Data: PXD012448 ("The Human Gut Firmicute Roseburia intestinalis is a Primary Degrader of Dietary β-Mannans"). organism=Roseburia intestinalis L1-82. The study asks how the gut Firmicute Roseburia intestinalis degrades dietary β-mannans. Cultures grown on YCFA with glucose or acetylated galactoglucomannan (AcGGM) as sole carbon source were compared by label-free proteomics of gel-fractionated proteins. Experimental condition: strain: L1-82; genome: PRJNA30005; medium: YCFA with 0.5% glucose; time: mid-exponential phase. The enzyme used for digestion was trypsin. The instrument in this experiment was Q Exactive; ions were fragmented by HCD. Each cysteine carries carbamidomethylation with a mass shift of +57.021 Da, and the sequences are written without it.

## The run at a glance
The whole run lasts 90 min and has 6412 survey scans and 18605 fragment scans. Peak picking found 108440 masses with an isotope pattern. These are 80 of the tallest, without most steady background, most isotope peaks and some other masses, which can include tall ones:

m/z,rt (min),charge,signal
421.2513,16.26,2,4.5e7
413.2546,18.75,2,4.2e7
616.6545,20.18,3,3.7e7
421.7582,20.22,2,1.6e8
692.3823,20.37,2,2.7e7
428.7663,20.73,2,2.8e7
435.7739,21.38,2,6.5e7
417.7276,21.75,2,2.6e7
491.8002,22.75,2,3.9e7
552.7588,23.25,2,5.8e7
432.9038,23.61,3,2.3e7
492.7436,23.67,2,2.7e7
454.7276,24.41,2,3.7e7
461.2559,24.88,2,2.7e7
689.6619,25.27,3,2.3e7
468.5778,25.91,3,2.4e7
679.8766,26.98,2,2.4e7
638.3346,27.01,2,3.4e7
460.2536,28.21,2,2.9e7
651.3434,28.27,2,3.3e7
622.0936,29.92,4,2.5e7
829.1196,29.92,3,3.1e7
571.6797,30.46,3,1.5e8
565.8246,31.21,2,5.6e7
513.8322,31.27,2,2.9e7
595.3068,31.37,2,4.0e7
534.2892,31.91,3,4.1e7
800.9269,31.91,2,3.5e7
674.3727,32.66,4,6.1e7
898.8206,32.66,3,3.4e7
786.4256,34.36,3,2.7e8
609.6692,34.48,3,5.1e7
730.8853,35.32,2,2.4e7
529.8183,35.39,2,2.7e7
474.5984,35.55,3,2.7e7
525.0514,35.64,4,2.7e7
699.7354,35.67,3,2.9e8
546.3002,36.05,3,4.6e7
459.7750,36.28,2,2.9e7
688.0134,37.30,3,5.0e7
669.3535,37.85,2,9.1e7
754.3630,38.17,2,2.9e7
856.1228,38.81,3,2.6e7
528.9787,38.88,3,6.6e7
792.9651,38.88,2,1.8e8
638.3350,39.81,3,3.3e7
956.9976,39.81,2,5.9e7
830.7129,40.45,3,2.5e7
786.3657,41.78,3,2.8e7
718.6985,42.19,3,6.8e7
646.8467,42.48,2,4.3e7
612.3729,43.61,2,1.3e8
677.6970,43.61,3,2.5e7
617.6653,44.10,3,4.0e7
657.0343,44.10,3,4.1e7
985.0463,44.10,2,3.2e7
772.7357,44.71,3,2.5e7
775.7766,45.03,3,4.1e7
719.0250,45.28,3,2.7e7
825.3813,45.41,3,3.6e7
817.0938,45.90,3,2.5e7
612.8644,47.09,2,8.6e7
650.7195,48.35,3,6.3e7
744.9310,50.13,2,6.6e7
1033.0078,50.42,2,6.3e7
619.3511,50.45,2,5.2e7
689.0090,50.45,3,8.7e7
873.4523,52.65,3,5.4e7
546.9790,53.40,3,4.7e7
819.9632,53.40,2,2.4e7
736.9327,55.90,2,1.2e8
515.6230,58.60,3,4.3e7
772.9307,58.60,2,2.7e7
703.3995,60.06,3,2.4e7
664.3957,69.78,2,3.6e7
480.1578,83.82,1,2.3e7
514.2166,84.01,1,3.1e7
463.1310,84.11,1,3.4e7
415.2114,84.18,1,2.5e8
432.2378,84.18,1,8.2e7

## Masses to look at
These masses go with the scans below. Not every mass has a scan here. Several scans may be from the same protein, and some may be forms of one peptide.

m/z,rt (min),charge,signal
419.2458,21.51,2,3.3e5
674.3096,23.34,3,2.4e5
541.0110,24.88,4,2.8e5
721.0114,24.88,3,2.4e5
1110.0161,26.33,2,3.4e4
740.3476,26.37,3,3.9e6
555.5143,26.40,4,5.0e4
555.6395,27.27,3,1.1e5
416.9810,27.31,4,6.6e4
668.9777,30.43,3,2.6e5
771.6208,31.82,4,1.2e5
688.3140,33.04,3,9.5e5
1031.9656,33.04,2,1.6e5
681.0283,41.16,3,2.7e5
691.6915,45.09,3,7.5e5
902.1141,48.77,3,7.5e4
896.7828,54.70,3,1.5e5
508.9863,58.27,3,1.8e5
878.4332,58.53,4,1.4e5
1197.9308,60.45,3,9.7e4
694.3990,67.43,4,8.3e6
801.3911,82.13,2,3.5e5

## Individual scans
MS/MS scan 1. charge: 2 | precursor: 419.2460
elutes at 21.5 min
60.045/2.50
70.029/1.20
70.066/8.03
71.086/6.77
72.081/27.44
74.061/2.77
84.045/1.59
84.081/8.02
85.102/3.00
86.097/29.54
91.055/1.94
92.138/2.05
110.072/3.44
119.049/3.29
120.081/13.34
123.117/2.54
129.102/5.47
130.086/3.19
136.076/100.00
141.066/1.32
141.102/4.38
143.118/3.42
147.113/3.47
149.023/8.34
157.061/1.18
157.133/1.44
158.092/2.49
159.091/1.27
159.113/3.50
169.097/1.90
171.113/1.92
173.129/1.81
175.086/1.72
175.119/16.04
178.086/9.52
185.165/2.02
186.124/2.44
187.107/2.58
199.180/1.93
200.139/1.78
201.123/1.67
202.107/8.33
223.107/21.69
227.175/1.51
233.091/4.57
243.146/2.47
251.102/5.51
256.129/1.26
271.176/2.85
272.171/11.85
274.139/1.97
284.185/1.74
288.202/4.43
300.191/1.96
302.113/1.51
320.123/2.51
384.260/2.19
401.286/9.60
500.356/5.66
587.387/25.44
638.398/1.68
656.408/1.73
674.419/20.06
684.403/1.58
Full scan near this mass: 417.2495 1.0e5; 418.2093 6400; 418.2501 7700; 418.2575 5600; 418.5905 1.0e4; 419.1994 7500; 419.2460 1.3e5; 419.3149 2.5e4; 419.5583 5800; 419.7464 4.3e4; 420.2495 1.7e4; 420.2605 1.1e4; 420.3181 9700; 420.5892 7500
Possible identities:
  YSSVLLR (99%)
Protein: tRNA (guanine-N(7)-)-methyltransferase (trmB, C7G965)
Peak annotations: 60.045 is Imm-S, 72.081 is Imm-V, 86.097 is Imm-L/I, 136.076 is Imm-Y, 158.092 is y1-NH3, 159.113 is int. SV-CO, 169.097 is int. SV-H2O, 175.119 is y1, 187.107 is int. SV, 199.180 is int. LL-CO, 223.107 is a2, 227.175 is int. LL, 233.091 is b2-H2O, 251.102 is b2, 256.129 is int. SSV-H2O, 271.176 is y2-NH3, 274.139 is int. SSV, 288.202 is y2, 300.191 is int. SVL, 320.123 is b3-H2O, 384.260 is y3-NH3, 401.286 is y3, 500.356 is y4, 587.387 is y5, 656.408 is y6-H2O, 674.419 is y6

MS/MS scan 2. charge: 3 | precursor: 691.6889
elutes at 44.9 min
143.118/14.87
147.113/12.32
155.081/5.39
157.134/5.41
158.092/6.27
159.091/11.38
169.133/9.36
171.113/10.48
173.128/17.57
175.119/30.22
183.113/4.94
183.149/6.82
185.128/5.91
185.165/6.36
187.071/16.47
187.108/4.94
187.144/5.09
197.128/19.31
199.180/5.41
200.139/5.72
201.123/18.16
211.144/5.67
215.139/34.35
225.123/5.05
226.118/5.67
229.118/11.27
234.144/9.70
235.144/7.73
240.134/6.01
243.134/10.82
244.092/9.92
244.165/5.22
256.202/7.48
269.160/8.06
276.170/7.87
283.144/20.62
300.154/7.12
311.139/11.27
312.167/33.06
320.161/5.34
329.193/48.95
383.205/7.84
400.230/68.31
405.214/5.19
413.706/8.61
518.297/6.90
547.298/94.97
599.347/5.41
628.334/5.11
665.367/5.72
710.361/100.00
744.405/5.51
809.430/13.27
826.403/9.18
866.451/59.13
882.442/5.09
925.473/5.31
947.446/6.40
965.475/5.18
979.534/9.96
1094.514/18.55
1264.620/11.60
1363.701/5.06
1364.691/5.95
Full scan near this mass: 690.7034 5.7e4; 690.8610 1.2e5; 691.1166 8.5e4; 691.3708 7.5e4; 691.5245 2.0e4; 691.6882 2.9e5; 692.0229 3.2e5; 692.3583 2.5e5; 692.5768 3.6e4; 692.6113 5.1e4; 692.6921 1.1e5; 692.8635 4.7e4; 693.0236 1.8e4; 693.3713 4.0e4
Possible identities:
  FKELFGGEGEIGVYFAPGR (99%)
Protein: Galactokinase (galK, C7GE29)
Peak annotations: 143.118 is int. IG-CO, 155.081 is int. PG, 158.092 is y1-NH3, 171.113 is int. IG, 175.119 is y1, 187.071 is int. GE, 215.139 is int. EL-CO, 225.123 is int. EL-H2O, 226.118 is int. APG, 243.134 is int. EL, 244.092 is int. GGE, 276.170 is b2, 283.144 is int. YF-CO, 300.154 is int. GEI, 311.139 is int. YF, 312.167 is y3-NH3, 320.161 is int. GVY, 329.193 is y3, 383.205 is y4-NH3, 400.230 is y4, 405.214 is b3, 518.297 is b4, 547.298 is y5, 665.367 is b5, 710.361 is y6, 809.430 is y7, 826.403 is y16-NH3++, 866.451 is y8, 965.475 is b9, 979.534 is y9, 1094.514 is b10, 1264.620 is b12

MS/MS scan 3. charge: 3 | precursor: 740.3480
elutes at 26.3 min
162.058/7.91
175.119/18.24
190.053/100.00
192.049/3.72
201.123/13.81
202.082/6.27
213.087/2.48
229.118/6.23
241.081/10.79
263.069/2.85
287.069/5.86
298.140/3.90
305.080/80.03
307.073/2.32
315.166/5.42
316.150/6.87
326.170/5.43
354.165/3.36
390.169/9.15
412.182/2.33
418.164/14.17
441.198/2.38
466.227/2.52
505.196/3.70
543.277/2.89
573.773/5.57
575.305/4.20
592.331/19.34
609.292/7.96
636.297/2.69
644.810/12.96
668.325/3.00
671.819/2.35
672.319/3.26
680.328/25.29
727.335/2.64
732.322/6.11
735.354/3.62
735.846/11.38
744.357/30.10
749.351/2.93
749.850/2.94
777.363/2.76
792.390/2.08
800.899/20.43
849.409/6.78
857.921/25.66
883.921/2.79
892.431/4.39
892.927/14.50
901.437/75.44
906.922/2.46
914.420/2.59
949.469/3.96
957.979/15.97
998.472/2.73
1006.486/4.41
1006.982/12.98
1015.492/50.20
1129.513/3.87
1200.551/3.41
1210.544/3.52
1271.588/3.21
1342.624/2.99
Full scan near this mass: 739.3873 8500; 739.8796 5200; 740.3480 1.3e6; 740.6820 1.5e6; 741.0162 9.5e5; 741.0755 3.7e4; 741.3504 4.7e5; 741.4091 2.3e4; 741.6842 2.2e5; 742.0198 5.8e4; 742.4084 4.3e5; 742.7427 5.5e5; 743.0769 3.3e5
Possible identities:
  [+42.0106]-M[+15.9949]DLSNLQAAAGSAHSDNFRR (99%)
Protein: Large ribosomal subunit protein uL15 (rplO, C7GCY5)
Peak annotations: 162.058 is a1, 175.119 is y1, 190.053 is b1, 201.123 is int. LS, 202.082 is int. SN, 229.118 is int. DL, 241.081 is b2-CH4SO, 287.069 is b2-H2O, 298.140 is int. DLS-H2O, 305.080 is b2, 315.166 is int. LSN, 316.150 is int. DLS, 354.165 is b3-CH4SO, 390.169 is a3, 418.164 is b3, 441.198 is b4-CH4SO, 466.227 is y7++, 505.196 is b4, 573.773 is y10++, 575.305 is y4-NH3, 592.331 is y4, 609.292 is y11++, 636.297 is y12-NH3++, 644.810 is y12++, 668.325 is b6-CH4SO, 671.819 is y13-NH3++, 672.319 is y13-NH3++ isotope, 680.328 is y13++, 732.322 is b6, 735.354 is y14-H2O++, 735.846 is y14-NH3++, 744.357 is y14++, 777.363 is y6-NH3, 792.390 is y15-NH3++, 800.899 is y15++, 849.409 is y16-NH3++, 857.921 is y16++, 892.431 is y17-H2O++, 892.927 is y17-NH3++, 901.437 is y17++, 914.420 is y7-NH3, 949.469 is y18-NH3++, 957.979 is y18++, 1006.486 is y19-H2O++, 1006.982 is y19-NH3++, 1015.492 is y19++, 1129.513 is y10-NH3, 1200.551 is y11-NH3, 1271.588 is y12-NH3, 1342.624 is y13-NH3

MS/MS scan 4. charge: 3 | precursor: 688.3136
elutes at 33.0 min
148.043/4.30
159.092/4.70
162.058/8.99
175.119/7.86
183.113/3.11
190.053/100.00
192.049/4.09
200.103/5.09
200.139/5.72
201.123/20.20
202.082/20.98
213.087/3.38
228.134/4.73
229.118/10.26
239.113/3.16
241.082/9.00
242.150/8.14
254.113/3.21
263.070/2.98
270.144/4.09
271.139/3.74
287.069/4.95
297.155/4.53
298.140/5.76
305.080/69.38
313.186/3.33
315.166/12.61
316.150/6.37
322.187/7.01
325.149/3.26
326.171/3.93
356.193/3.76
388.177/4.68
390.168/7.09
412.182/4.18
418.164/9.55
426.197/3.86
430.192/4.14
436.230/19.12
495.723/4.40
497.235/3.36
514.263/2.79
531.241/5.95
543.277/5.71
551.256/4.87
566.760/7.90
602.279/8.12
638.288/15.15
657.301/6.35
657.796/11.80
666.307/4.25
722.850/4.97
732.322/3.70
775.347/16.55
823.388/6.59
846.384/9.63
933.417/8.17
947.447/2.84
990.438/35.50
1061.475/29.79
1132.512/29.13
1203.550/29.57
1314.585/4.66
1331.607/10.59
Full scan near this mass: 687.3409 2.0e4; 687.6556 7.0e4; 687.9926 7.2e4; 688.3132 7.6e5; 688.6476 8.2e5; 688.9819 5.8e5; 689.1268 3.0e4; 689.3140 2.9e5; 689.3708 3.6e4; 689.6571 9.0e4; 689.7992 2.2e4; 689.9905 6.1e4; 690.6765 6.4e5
Compared with scan 3, this peptide measures about 156.10 Da lighter. Shared peaks include scan 3's b1, b2, b3, b6 and y1. Moved by the same mass, divided by the ion's charge: scan 3's y4 to 436.230 (y3 here), y7++ to 388.177 (y6++ here), y10++ to 495.723 (y9++ here), y11++ to 531.241 (y10++ here), y12++ to 566.760 (y11++ here).
Possible identities:
  [+42.0106]-M[+15.9949]DLSNLQAAAGSAHSDNFR (99%)
Protein: Large ribosomal subunit protein uL15 (rplO, C7GCY5)
Peak annotations: 162.058 is a1, 175.119 is y1, 183.113 is int. LS-H2O, 190.053 is b1, 200.103 is int. QA, 200.139 is int. NL-CO, 201.123 is int. LS, 202.082 is int. SN, 228.134 is int. NL, 229.118 is int. DL, 241.082 is b2-CH4SO, 242.150 is int. LQ, 271.139 is int. QAA, 287.069 is b2-H2O, 297.155 is int. LSN-H2O, 298.140 is int. DLS-H2O, 305.080 is b2, 313.186 is int. LQA, 315.166 is int. LSN, 316.150 is int. DLS, 322.187 is y2, 356.193 is int. NLQ, 388.177 is y6++, 390.168 is a3, 418.164 is b3, 430.192 is int. DLSN, 436.230 is y3, 495.723 is y9++, 531.241 is y10++, 551.256 is y4, 566.760 is y11++, 602.279 is y12++, 638.288 is y5, 657.301 is y13-H2O++, 657.796 is y13-NH3++, 666.307 is y13++, 722.850 is y14++, 732.322 is b6, 775.347 is y6, 823.388 is y16++, 846.384 is y7, 933.417 is y8, 990.438 is y9, 1061.475 is y10, 1132.512 is y11, 1203.550 is y12, 1314.585 is y13-NH3, 1331.607 is y13

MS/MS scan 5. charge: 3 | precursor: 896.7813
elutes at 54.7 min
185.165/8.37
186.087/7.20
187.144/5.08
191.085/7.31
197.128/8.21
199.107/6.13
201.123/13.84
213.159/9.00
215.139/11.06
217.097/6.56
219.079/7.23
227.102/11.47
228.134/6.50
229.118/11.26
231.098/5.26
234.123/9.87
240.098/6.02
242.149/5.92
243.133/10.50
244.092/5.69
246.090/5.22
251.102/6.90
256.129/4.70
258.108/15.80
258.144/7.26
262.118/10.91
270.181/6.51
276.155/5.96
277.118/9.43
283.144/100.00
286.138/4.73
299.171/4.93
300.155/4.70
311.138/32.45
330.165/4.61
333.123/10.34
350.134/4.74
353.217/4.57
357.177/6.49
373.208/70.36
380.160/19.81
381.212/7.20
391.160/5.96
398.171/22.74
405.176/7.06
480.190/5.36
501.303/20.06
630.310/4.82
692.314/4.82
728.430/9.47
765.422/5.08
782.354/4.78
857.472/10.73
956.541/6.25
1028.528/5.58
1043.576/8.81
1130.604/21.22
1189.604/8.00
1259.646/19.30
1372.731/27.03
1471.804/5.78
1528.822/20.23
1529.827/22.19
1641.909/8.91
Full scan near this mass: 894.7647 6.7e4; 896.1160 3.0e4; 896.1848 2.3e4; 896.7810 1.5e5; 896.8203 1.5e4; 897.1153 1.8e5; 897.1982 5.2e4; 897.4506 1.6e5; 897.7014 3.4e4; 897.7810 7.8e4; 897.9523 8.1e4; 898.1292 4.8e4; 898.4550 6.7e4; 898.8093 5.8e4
Possible identities:
  FYSMNFEQLGVLESSVENLKPEK (99%)
Protein: Galactokinase (galK, C7GE29)
Peak annotations: 185.165 is int. VL-CO, 191.085 is int. SM-CO, 199.107 is int. PE-CO, 201.123 is int. VE-CO, 213.159 is int. VL, 215.139 is int. LE-CO, 219.079 is int. SM, 227.102 is int. PE, 228.134 is int. NL, 229.118 is int. VE, 234.123 is int. NF-CO, 240.098 is int. EQ-H2O, 242.149 is y4-H2O++, 243.133 is int. LE, 244.092 is int. EN, 246.090 is int. MN, 251.102 is int. YS, 258.108 is int. EQ, 258.144 is y2-H2O, 262.118 is int. NF, 270.181 is int. LGV, 276.155 is y2, 277.118 is int. FE, 283.144 is a2, 299.171 is int. QLG, 311.138 is b2, 330.165 is int. LES, 333.123 is int. SMN, 357.177 is int. ENL, 373.208 is y3, 380.160 is b3-H2O, 391.160 is int. NFE, 398.171 is b3, 405.176 is int. FEQ, 480.190 is int. SMNF, 501.303 is y4, 728.430 is y6, 857.472 is y7, 956.541 is y8, 1043.576 is y9, 1130.604 is y10, 1189.604 is y21++, 1259.646 is y11, 1372.731 is y12, 1471.804 is y13, 1528.822 is y14, 1529.827 is y14 isotope, 1641.909 is y15

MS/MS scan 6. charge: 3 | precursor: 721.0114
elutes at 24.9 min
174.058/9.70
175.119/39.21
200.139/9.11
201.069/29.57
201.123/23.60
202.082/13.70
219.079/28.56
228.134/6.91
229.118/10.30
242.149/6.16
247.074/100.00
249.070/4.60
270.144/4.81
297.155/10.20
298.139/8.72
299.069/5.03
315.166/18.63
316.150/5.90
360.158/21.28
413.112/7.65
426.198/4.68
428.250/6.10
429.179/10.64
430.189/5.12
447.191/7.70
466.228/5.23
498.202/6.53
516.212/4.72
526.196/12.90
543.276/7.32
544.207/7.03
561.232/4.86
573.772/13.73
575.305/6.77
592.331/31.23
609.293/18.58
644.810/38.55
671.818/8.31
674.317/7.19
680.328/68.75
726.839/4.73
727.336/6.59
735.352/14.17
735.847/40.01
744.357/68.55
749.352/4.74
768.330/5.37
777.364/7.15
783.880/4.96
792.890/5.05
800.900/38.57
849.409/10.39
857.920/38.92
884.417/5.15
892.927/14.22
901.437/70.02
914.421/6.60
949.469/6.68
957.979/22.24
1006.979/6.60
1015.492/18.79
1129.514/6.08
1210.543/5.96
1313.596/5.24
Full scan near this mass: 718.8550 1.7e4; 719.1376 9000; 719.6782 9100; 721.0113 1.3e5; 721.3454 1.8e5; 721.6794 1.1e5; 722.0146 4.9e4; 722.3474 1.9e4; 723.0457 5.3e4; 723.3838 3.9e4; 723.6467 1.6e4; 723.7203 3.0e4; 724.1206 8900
Against scan 3, this peptide measures about 58.01 Da lighter. The peaks in common include that scan's y11++, y12++, y13++, y14++, y15++, y16++, y17++ and y18++. Moved by the same mass: that scan's b2 to 247.074, b3 to 360.158, b4 to 447.191, b6 to 674.317.
Possible identities:
  MDLSNLQAAAGSAHSDNFRR (99%)
Protein: Large ribosomal subunit protein uL15 (rplO, C7GCY5)
Peak annotations: 175.119 is y1, 200.139 is int. NL-CO, 201.123 is int. LS, 202.082 is int. SN, 219.079 is a2, 228.134 is int. NL, 229.118 is int. DL, 242.149 is int. LQ, 247.074 is b2, 297.155 is int. LSN-H2O, 298.139 is int. DLS-H2O, 315.166 is int. LSN, 316.150 is int. DLS, 360.158 is b3, 428.250 is int. LSNL, 429.179 is b4-H2O, 430.189 is int. DLSN, 447.191 is b4, 466.228 is y7++, 544.207 is b5-NH3, 561.232 is b5, 573.772 is y10++, 575.305 is y4-NH3, 592.331 is y4, 609.293 is y11++, 644.810 is y12++, 671.818 is y13-NH3++, 674.317 is b6, 680.328 is y13++, 735.352 is y14-H2O++, 735.847 is y14-NH3++, 744.357 is y14++, 777.364 is y6-NH3, 800.900 is y15++, 849.409 is y16-NH3++, 857.920 is y16++, 892.927 is y17-NH3++, 901.437 is y17++, 914.421 is y7-NH3, 949.469 is y18-NH3++, 957.979 is y18++, 1006.979 is y19-NH3++, 1015.492 is b10, 1129.514 is y10-NH3

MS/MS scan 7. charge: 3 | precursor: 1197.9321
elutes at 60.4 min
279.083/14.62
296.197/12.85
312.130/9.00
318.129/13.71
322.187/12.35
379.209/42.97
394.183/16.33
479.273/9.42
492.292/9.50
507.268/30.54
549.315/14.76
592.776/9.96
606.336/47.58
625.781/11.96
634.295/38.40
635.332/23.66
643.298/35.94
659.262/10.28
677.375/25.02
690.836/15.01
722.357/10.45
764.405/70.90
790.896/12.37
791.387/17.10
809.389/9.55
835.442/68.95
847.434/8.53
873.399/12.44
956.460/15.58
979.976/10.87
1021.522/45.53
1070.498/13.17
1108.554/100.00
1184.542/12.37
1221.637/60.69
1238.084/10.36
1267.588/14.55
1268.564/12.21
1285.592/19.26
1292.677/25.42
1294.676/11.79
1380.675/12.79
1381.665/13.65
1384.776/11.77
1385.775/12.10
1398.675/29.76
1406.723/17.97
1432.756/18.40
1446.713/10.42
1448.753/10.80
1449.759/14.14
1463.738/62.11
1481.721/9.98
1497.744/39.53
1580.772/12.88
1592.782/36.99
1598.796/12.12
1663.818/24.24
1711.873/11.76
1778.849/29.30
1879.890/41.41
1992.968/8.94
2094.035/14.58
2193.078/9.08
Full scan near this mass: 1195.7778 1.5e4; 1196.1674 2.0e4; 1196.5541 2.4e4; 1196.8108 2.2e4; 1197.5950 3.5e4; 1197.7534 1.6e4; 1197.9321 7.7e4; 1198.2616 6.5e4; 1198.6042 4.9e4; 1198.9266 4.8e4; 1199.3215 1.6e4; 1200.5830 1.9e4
Possible identities:
  GQAHIQSSFNNTIVTITDAEGNALSWASAGGLGFR as its M+1 isotope (99%)
Protein: Small ribosomal subunit protein uS11 (rpsK, C7GCX7)
Peak annotations: 322.187 is y2, 379.209 is y3, 394.183 is b4, 479.273 is a5, 492.292 is y4, 507.268 is b5, 549.315 is y5, 592.776 is b11++, 606.336 is y6, 634.295 is b12-H2O++, 635.332 is b6, 643.298 is b12++, 677.375 is y7, 690.836 is b13-H2O++, 722.357 is b7, 764.405 is y8, 790.896 is b15-H2O++, 791.387 is b8-H2O, 809.389 is b8, 835.442 is y9, 847.434 is b16-H2O++, 956.460 is b9, 1021.522 is y10, 1070.498 is b10, 1108.554 is y11, 1184.542 is b11, 1221.637 is y12, 1267.588 is b12-H2O, 1268.564 is b12-NH3, 1285.592 is b12, 1292.677 is y13, 1380.675 is b13-H2O, 1398.675 is b13, 1406.723 is y14, 1446.713 is y15-NH3, 1463.738 is y15, 1497.744 is b14, 1580.772 is b15-H2O, 1592.782 is y16, 1598.796 is b15, 1663.818 is y17, 1711.873 is b16, 1778.849 is y18, 1879.890 is y19, 1992.968 is y20, 2094.035 is y21, 2193.078 is y22

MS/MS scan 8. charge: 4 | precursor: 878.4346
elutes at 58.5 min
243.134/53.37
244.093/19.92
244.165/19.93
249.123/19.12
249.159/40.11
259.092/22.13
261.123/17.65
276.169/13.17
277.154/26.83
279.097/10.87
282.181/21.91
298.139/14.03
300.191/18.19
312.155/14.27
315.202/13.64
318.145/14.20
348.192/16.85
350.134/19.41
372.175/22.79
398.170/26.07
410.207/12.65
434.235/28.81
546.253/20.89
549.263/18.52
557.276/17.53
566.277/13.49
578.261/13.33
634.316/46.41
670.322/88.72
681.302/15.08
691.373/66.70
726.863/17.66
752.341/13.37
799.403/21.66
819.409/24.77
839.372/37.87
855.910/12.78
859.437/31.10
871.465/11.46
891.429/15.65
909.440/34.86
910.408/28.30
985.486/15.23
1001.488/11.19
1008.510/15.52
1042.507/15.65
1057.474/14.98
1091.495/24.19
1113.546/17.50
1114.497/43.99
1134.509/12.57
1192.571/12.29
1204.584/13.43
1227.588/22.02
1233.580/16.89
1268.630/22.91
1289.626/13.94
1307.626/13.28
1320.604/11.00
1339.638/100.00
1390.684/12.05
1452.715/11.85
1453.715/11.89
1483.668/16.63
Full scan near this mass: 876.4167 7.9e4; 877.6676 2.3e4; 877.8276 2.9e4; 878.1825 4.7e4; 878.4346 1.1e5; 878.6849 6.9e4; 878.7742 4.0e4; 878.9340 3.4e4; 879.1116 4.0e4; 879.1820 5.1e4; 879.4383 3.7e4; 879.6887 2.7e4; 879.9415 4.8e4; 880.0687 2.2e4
Possible identities:
  LEFKTDNQDLFTFSLEEIPEAGWHLDASTR as its M+1 isotope (90%)
Protein: tRNA (guanine-N(7)-)-methyltransferase (trmB, C7G965)
Peak annotations: 243.134 is b2, 276.169 is y2, 298.139 is int. PEA, 348.192 is int. FSL, 372.175 is int. LEE, 434.235 is y4, 546.253 is b9++, 549.263 is y5, 557.276 is y10++, 670.322 is y12++, 726.863 is b12++, 799.403 is y7, 855.910 is y15++, 985.486 is y8, 1042.507 is y9, 1091.495 is b9, 1113.546 is y10, 1204.584 is b10, 1339.638 is y12, 1452.715 is b12, 1453.715 is b12 isotope

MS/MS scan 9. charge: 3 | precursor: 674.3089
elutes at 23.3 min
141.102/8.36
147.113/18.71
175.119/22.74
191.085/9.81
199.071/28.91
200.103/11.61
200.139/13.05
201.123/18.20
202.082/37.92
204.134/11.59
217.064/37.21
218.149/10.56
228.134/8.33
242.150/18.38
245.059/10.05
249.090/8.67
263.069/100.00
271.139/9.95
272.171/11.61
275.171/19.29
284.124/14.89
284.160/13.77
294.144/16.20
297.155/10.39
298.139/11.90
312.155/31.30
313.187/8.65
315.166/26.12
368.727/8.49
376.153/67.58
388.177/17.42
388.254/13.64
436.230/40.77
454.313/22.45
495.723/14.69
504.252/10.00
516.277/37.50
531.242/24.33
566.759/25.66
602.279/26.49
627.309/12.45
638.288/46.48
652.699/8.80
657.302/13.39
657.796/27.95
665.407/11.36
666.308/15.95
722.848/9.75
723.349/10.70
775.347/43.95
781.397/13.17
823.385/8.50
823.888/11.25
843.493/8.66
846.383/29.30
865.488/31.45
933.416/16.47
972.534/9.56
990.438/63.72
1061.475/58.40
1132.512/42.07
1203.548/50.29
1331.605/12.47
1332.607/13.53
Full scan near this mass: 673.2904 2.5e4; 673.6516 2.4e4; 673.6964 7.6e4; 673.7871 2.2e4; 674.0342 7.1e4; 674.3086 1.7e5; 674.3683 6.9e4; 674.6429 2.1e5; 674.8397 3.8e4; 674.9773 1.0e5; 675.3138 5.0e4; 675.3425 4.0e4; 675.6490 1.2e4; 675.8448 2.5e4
Relative to scan 4, the neutral mass is about 42.01 Da lighter. Recurring here: that scan's y11, y11++, y12, y12++, y13, y13++, y14++ and y16++. Shifted by that mass: that scan's b2 to 263.069, b3 to 376.153.
Possible identities:
  M[+15.9949]DLSNLQAAAGSAHSDNFR (99%)
Protein: Large ribosomal subunit protein uL15 (rplO, C7GCY5)
Peak annotations: 175.119 is y1, 199.071 is b2-CH4SO, 200.103 is int. QA, 200.139 is int. NL-CO, 201.123 is int. LS, 202.082 is int. SN, 228.134 is int. NL, 242.150 is int. LQ, 245.059 is b2-H2O, 263.069 is b2, 271.139 is int. QAA, 297.155 is int. LSN-H2O, 312.155 is b3-CH4SO, 313.187 is int. LQA, 315.166 is int. LSN, 376.153 is b3, 388.177 is y6++, 436.230 is y3, 495.723 is y9++, 531.242 is y10++, 566.759 is y11++, 602.279 is y12++, 638.288 is y5, 657.302 is y13-H2O++, 657.796 is y13-NH3++, 666.308 is y13++, 722.848 is y14++, 723.349 is y14++ isotope, 775.347 is y6, 823.385 is y16++, 823.888 is y16++ isotope, 846.383 is y7, 933.416 is y8, 990.438 is y9, 1061.475 is y10, 1132.512 is y11, 1203.548 is y12, 1331.605 is y13, 1332.607 is y13 isotope
Probable second peptide in the scan: RLALPNAEIM[+15.9949]IHQPSGGAK (3+), giving 147.113 is y1, 218.149 is y2, 275.171 is y3, 454.313 is b4, 516.277 is y6, 665.407 is b6, 781.397 is y8, 865.488 is b8

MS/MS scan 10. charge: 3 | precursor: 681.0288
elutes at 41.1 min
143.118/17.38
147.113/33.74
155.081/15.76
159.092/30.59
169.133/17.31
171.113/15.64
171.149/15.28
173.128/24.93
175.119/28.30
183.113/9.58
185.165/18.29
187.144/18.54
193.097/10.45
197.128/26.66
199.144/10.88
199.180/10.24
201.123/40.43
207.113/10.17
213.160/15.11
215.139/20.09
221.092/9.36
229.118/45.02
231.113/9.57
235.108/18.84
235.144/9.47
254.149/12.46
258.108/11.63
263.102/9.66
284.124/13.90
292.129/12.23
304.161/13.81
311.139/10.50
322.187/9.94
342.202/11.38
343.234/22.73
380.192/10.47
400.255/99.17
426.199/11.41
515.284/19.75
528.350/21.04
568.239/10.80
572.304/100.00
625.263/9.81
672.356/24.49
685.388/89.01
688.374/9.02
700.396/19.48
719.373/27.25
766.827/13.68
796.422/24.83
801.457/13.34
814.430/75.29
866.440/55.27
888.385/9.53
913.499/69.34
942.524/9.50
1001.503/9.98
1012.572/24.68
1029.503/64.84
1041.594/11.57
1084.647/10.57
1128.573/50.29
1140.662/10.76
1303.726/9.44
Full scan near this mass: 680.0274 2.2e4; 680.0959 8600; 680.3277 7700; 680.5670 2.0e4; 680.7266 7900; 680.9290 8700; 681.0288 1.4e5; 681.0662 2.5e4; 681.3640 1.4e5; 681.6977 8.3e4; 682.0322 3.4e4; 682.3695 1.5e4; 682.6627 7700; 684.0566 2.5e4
Possible identities:
  KIGYAADFYVVEIGDGPVK (99%)
Protein: Galactokinase (galK, C7GE29)
Peak annotations: 143.118 is int. IG-CO, 147.113 is y1, 155.081 is int. GP, 169.133 is int. PV-CO, 171.113 is int. IG, 171.149 is int. VV-CO, 193.097 is int. GY-CO, 197.128 is int. PV, 199.144 is int. VV, 201.123 is int. VE-CO, 207.113 is int. YA-CO, 221.092 is int. GY, 229.118 is int. VE, 235.108 is int. YA, 254.149 is int. GPV, 258.108 is int. AAD, 263.102 is int. DF, 292.129 is int. GYA, 311.139 is int. FY, 342.202 is int. VEI, 343.234 is y3, 400.255 is y4, 515.284 is y5, 572.304 is y6, 685.388 is y7, 719.373 is b7, 796.422 is y8-H2O, 814.430 is y8, 866.440 is b8, 913.499 is y9, 1001.503 is a9, 1012.572 is y10, 1029.503 is b9, 1128.573 is b10

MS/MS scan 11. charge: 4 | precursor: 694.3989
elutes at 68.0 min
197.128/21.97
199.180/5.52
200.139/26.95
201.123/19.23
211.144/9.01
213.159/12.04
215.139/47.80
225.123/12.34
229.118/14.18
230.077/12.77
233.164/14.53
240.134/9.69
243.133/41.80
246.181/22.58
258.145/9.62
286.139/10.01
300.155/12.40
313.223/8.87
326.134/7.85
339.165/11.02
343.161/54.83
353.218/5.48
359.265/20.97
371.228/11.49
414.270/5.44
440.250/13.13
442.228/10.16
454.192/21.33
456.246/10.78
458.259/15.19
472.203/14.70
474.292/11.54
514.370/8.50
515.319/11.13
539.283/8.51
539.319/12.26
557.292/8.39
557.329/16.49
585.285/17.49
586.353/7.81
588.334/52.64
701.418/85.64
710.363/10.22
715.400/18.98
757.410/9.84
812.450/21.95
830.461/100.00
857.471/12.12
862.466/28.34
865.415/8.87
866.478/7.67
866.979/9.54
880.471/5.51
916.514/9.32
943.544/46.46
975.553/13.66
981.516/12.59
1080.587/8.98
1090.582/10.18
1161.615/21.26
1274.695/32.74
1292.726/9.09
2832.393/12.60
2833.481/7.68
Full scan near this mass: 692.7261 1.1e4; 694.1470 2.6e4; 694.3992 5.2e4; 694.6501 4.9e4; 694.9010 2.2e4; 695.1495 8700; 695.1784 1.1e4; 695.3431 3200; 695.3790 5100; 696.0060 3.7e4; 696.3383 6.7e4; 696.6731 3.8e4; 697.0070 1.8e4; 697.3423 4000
Possible identities: no confident match
Several fragments fit a peptide of similar m/z: AKLTTAEFIDAIKELSVLELNDLVK (4+), giving 200.139 is b2, 246.181 is y2, 313.223 is b3, 359.265 is y3, 414.270 is b4, 474.292 is y4, 515.319 is b5, 586.353 is b6, 588.334 is y5, 701.418 is y6, 715.400 is b7, 830.461 is y7, 862.466 is b8, 943.544 is y8, 975.553 is b9, 1090.582 is b10, 1161.615 is b11, 1274.695 is b12

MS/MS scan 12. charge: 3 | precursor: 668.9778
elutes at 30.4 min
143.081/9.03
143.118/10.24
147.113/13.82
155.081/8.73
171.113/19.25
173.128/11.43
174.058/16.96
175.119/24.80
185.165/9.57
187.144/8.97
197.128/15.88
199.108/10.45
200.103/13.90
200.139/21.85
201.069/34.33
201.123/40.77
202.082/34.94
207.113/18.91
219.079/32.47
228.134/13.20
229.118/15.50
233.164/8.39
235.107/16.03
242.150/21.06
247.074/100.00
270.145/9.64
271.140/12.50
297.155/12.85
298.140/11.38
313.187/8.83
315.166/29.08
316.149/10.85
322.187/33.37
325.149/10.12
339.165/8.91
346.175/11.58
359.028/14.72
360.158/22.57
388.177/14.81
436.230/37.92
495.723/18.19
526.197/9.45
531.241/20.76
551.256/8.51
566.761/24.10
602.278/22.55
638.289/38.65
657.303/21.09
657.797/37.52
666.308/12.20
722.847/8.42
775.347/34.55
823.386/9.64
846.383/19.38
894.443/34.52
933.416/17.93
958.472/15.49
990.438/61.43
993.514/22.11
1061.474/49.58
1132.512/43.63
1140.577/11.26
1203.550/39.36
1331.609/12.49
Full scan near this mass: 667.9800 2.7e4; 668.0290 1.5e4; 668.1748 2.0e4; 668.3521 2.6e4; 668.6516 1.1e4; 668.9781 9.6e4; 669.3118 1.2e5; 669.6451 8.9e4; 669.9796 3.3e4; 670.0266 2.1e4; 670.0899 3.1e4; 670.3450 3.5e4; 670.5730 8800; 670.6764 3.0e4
Against scan 9, this peptide measures about 15.99 Da lighter. Recurring here: that scan's y11, y11++, y12, y12++, y13, y13++, y14++ and y16++. Shifted by that mass: that scan's b2 to 247.074, b3 to 360.158.
Possible identities:
  MDLSNLQAAAGSAHSDNFR (99%)
Protein: Large ribosomal subunit protein uL15 (rplO, C7GCY5)
Peak annotations: 143.081 is int. AA, 173.128 is int. LS-CO, 175.119 is y1, 200.103 is int. QA, 200.139 is int. NL-CO, 201.123 is int. LS, 202.082 is int. SN, 219.079 is a2, 228.134 is int. NL, 229.118 is int. DL, 242.150 is int. LQ, 247.074 is b2, 271.140 is int. QAA, 297.155 is int. LSN-H2O, 298.140 is int. DLS-H2O, 313.187 is int. LQA, 315.166 is int. LSN, 316.149 is int. DLS, 322.187 is y2, 360.158 is b3, 388.177 is y6++, 436.230 is y3, 495.723 is y9++, 531.241 is y10++, 551.256 is y4, 566.761 is y11++, 602.278 is y12++, 638.289 is y5, 657.797 is y13-NH3++, 666.308 is y13++, 722.847 is y14++, 775.347 is y6, 823.386 is y16++, 846.383 is y7, 933.416 is y8, 990.438 is y9, 1061.474 is y10, 1132.512 is y11, 1203.550 is y12, 1331.609 is y13
Probable second peptide in the scan: TPFVGSNFNVTR (2+), giving 199.108 is b2, 346.175 is b3, 894.443 is y8, 993.514 is y9, 1140.577 is y10

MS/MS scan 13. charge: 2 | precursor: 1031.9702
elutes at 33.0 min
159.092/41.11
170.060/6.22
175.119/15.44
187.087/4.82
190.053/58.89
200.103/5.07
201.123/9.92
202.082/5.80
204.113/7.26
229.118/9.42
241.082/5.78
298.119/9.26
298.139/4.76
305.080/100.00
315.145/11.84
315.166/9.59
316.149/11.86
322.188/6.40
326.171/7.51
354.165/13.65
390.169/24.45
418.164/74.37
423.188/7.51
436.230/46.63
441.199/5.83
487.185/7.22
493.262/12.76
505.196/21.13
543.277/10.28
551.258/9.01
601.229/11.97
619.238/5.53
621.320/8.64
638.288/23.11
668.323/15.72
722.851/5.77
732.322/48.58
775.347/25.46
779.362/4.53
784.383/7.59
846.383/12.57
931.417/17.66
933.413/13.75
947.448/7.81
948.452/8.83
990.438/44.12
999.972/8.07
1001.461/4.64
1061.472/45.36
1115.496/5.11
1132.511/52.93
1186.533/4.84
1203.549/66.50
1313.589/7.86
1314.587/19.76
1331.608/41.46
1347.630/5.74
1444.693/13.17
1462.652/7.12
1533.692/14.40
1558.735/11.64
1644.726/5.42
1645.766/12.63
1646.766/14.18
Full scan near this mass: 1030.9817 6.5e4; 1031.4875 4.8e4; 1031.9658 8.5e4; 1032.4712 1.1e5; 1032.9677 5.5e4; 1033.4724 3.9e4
Same neutral mass as scan 4, in a different charge state and at about the same time. The peaks in common include scan 4's y7, y8, y9, y10, y11, y12, y13 and y14++.
Possible identities:
  [+42.0106]-M[+15.9949]DLSNLQAAAGSAHSDNFR (99%)
Protein: Large ribosomal subunit protein uL15 (rplO, C7GCY5)
Peak annotations: 175.119 is y1, 190.053 is b1, 200.103 is int. QA, 201.123 is int. LS, 202.082 is int. SN, 229.118 is int. DL, 241.082 is b2-CH4SO, 298.139 is int. DLS-H2O, 305.080 is b2, 315.166 is int. LSN, 316.149 is int. DLS, 322.188 is y2, 354.165 is b3-CH4SO, 390.169 is a3, 418.164 is b3, 436.230 is y3, 441.199 is b4-CH4SO, 487.185 is b4-H2O, 505.196 is b4, 551.258 is y4, 601.229 is b5-H2O, 619.238 is b5, 638.288 is y5, 668.323 is b6-CH4SO, 722.851 is y14++, 732.322 is b6, 775.347 is y6, 846.383 is y7, 931.417 is b8, 933.413 is y8, 990.438 is y9, 999.972 is precursor-CH4SO++, 1061.472 is y10, 1132.511 is y11, 1186.533 is y12-NH3, 1203.549 is y12, 1313.589 is y13-H2O, 1314.587 is y13-NH3, 1331.608 is y13, 1444.693 is y14, 1558.735 is y15, 1645.766 is y16, 1646.766 is y16 isotope

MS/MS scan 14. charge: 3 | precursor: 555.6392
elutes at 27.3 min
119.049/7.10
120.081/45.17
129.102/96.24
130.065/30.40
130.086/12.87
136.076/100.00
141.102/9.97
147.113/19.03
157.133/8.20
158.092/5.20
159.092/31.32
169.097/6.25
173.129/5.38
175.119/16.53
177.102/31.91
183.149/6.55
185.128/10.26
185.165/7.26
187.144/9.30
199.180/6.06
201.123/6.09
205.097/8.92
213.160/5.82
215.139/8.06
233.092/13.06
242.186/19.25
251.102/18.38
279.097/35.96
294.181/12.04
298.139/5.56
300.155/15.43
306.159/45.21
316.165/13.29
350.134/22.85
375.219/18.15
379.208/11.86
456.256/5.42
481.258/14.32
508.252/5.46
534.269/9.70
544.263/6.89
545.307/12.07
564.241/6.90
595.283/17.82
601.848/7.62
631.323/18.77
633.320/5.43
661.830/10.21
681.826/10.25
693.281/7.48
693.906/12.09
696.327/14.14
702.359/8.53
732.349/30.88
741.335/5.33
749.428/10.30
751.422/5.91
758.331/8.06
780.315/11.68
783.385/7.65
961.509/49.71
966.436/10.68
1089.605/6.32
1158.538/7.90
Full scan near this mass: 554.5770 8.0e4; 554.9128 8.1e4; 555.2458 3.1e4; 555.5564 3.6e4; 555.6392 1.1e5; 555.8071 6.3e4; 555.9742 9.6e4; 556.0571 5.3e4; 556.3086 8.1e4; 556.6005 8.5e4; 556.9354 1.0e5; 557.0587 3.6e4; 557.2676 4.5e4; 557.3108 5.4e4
Possible identities:
  YDAILKPDGRLEFK (99%)
Protein: tRNA (guanine-N(7)-)-methyltransferase (trmB, C7G965)
Peak annotations: 120.081 is Imm-F, 129.102 is y1-H2O, 130.086 is y1-NH3, 136.076 is Imm-Y, 147.113 is y1, 251.102 is a2, 279.097 is b2, 294.181 is y2, 300.155 is int. DAI, 350.134 is b3, 375.219 is y6++, 456.256 is int. GRLE, 481.258 is y8++, 545.307 is y9++, 601.848 is y10++, 693.906 is y12++, 749.428 is y6, 751.422 is y13++, 961.509 is y8, 1089.605 is y9
Probable second peptide in the scan: RDYEESWTSEFGR (3+), giving 175.119 is y1, 379.208 is y3, 508.252 is y4, 564.241 is b4, 595.283 is y5, 693.281 is b5, 696.327 is y6, 780.315 is b6

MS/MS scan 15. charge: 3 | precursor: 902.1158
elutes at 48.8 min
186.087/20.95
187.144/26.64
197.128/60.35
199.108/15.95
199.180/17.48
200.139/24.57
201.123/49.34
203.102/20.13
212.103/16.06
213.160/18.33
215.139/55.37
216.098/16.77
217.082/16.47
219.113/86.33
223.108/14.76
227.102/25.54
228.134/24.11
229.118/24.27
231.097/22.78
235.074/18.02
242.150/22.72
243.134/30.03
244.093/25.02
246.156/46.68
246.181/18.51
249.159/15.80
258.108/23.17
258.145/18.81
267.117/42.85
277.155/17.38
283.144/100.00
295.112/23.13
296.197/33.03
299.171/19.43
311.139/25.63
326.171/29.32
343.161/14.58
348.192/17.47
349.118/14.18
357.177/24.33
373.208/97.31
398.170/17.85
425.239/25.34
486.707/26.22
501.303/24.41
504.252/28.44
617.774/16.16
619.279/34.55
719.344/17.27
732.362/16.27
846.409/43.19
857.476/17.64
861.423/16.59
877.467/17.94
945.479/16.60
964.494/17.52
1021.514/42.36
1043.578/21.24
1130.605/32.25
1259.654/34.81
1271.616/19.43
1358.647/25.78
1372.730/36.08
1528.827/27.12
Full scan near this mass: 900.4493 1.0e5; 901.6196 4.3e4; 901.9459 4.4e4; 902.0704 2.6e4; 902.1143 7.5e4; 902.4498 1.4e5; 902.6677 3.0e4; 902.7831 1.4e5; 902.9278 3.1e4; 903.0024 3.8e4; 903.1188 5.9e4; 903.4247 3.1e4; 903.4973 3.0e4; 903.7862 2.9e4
Compared with scan 5, the neutral mass is about 16.00 Da heavier. The peaks in common include scan 5's y3, y4, y7, y9, y10, y11, y12 and y14.
Possible identities:
  FYSM[+15.9949]NFEQLGVLESSVENLKPEK (90%)
Protein: Galactokinase (galK, C7GE29)
Peak annotations: 242.150 is y4-H2O++, 258.145 is y2-H2O, 283.144 is a2, 299.171 is int. QLG, 311.139 is b2, 343.161 is int. VEN, 349.118 is int. SM[+15.9949]N, 357.177 is int. ENL, 373.208 is y3, 398.170 is b3, 501.303 is y4, 857.476 is y7, 1043.578 is y9, 1130.605 is y10, 1259.654 is y11, 1372.730 is y12, 1528.827 is y14

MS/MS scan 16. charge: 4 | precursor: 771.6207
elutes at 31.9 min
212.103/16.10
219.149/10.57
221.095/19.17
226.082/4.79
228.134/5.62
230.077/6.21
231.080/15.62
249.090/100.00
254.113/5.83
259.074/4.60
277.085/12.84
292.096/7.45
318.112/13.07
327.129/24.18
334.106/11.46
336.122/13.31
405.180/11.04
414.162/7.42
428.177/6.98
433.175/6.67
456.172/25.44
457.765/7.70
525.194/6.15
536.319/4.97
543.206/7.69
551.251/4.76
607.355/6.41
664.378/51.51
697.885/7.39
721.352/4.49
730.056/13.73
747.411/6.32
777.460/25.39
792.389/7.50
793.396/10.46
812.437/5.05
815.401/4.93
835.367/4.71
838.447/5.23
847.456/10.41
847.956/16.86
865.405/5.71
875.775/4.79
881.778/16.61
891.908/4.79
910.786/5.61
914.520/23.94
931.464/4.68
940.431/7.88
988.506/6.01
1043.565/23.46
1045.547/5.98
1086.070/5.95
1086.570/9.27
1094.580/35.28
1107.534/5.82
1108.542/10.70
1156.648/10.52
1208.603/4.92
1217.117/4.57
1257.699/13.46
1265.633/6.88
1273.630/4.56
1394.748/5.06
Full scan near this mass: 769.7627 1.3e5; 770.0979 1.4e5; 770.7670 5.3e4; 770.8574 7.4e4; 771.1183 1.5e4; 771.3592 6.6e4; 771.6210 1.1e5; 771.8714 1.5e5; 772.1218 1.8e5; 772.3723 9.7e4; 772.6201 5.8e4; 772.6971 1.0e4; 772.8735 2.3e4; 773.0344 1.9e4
Possible identities: unassigned
Several fragments fit a peptide of similar m/z: M[+15.9949]EGVSDIAGIDAAM[+15.9949]K (2+), giving 277.085 is b2, 334.106 is b3, 433.175 is b4, 551.251 is y5, 721.352 is y7, 792.389 is y8, 1107.534 is y11

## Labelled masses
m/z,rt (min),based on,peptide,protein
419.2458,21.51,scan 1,YSSVLLR,trmB
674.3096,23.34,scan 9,M[+15.9949]DLSNLQAAAGSAHSDNFR,rplO
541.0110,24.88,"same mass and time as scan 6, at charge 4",MDLSNLQAAAGSAHSDNFRR,rplO
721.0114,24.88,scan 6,MDLSNLQAAAGSAHSDNFRR,rplO
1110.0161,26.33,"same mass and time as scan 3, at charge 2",[+42.0106]-M[+15.9949]DLSNLQAAAGSAHSDNFRR,rplO
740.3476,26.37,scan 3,[+42.0106]-M[+15.9949]DLSNLQAAAGSAHSDNFRR,rplO
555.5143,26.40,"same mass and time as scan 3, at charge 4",[+42.0106]-M[+15.9949]DLSNLQAAAGSAHSDNFRR,rplO
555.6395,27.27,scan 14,YDAILKPDGRLEFK,trmB
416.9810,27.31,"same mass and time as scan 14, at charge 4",YDAILKPDGRLEFK,trmB
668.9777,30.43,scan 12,MDLSNLQAAAGSAHSDNFR,rplO
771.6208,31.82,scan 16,unlabelled,-
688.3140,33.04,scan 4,[+42.0106]-M[+15.9949]DLSNLQAAAGSAHSDNFR,rplO
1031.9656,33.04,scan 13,[+42.0106]-M[+15.9949]DLSNLQAAAGSAHSDNFR,rplO
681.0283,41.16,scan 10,KIGYAADFYVVEIGDGPVK,galK
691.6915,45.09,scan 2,FKELFGGEGEIGVYFAPGR,galK
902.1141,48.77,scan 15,FYSM[+15.9949]NFEQLGVLESSVENLKPEK,galK
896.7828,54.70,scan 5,FYSMNFEQLGVLESSVENLKPEK,galK
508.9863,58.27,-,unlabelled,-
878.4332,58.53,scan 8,LEFKTDNQDLFTFSLEEIPEAGWHLDASTR as its M+1 isotope,trmB
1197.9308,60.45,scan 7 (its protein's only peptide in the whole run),GQAHIQSSFNNTIVTITDAEGNALSWASAGGLGFR as its M+1 isotope,rpsK (rests on one peptide)
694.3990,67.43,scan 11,unlabelled,-
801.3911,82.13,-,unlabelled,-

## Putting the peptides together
- Scans 1, 8 and 14: 3 peptides of tRNA (guanine-N(7)-)-methyltransferase (trmB, C7G965). These scans cover residues 70-76 and 138-177 of its 212 residues.
- Scans 2, 5, 10 and 15: 3 peptides of Galactokinase (galK, C7GE29). These scans cover residues 10-28, 66-88 and 369-387 of its 389 residues.
- Scans 3, 4, 6, 9, 12 and 13: 2 peptides of Large ribosomal subunit protein uL15 (rplO, C7GCY5). These scans cover residues 1-20 of its 146 residues.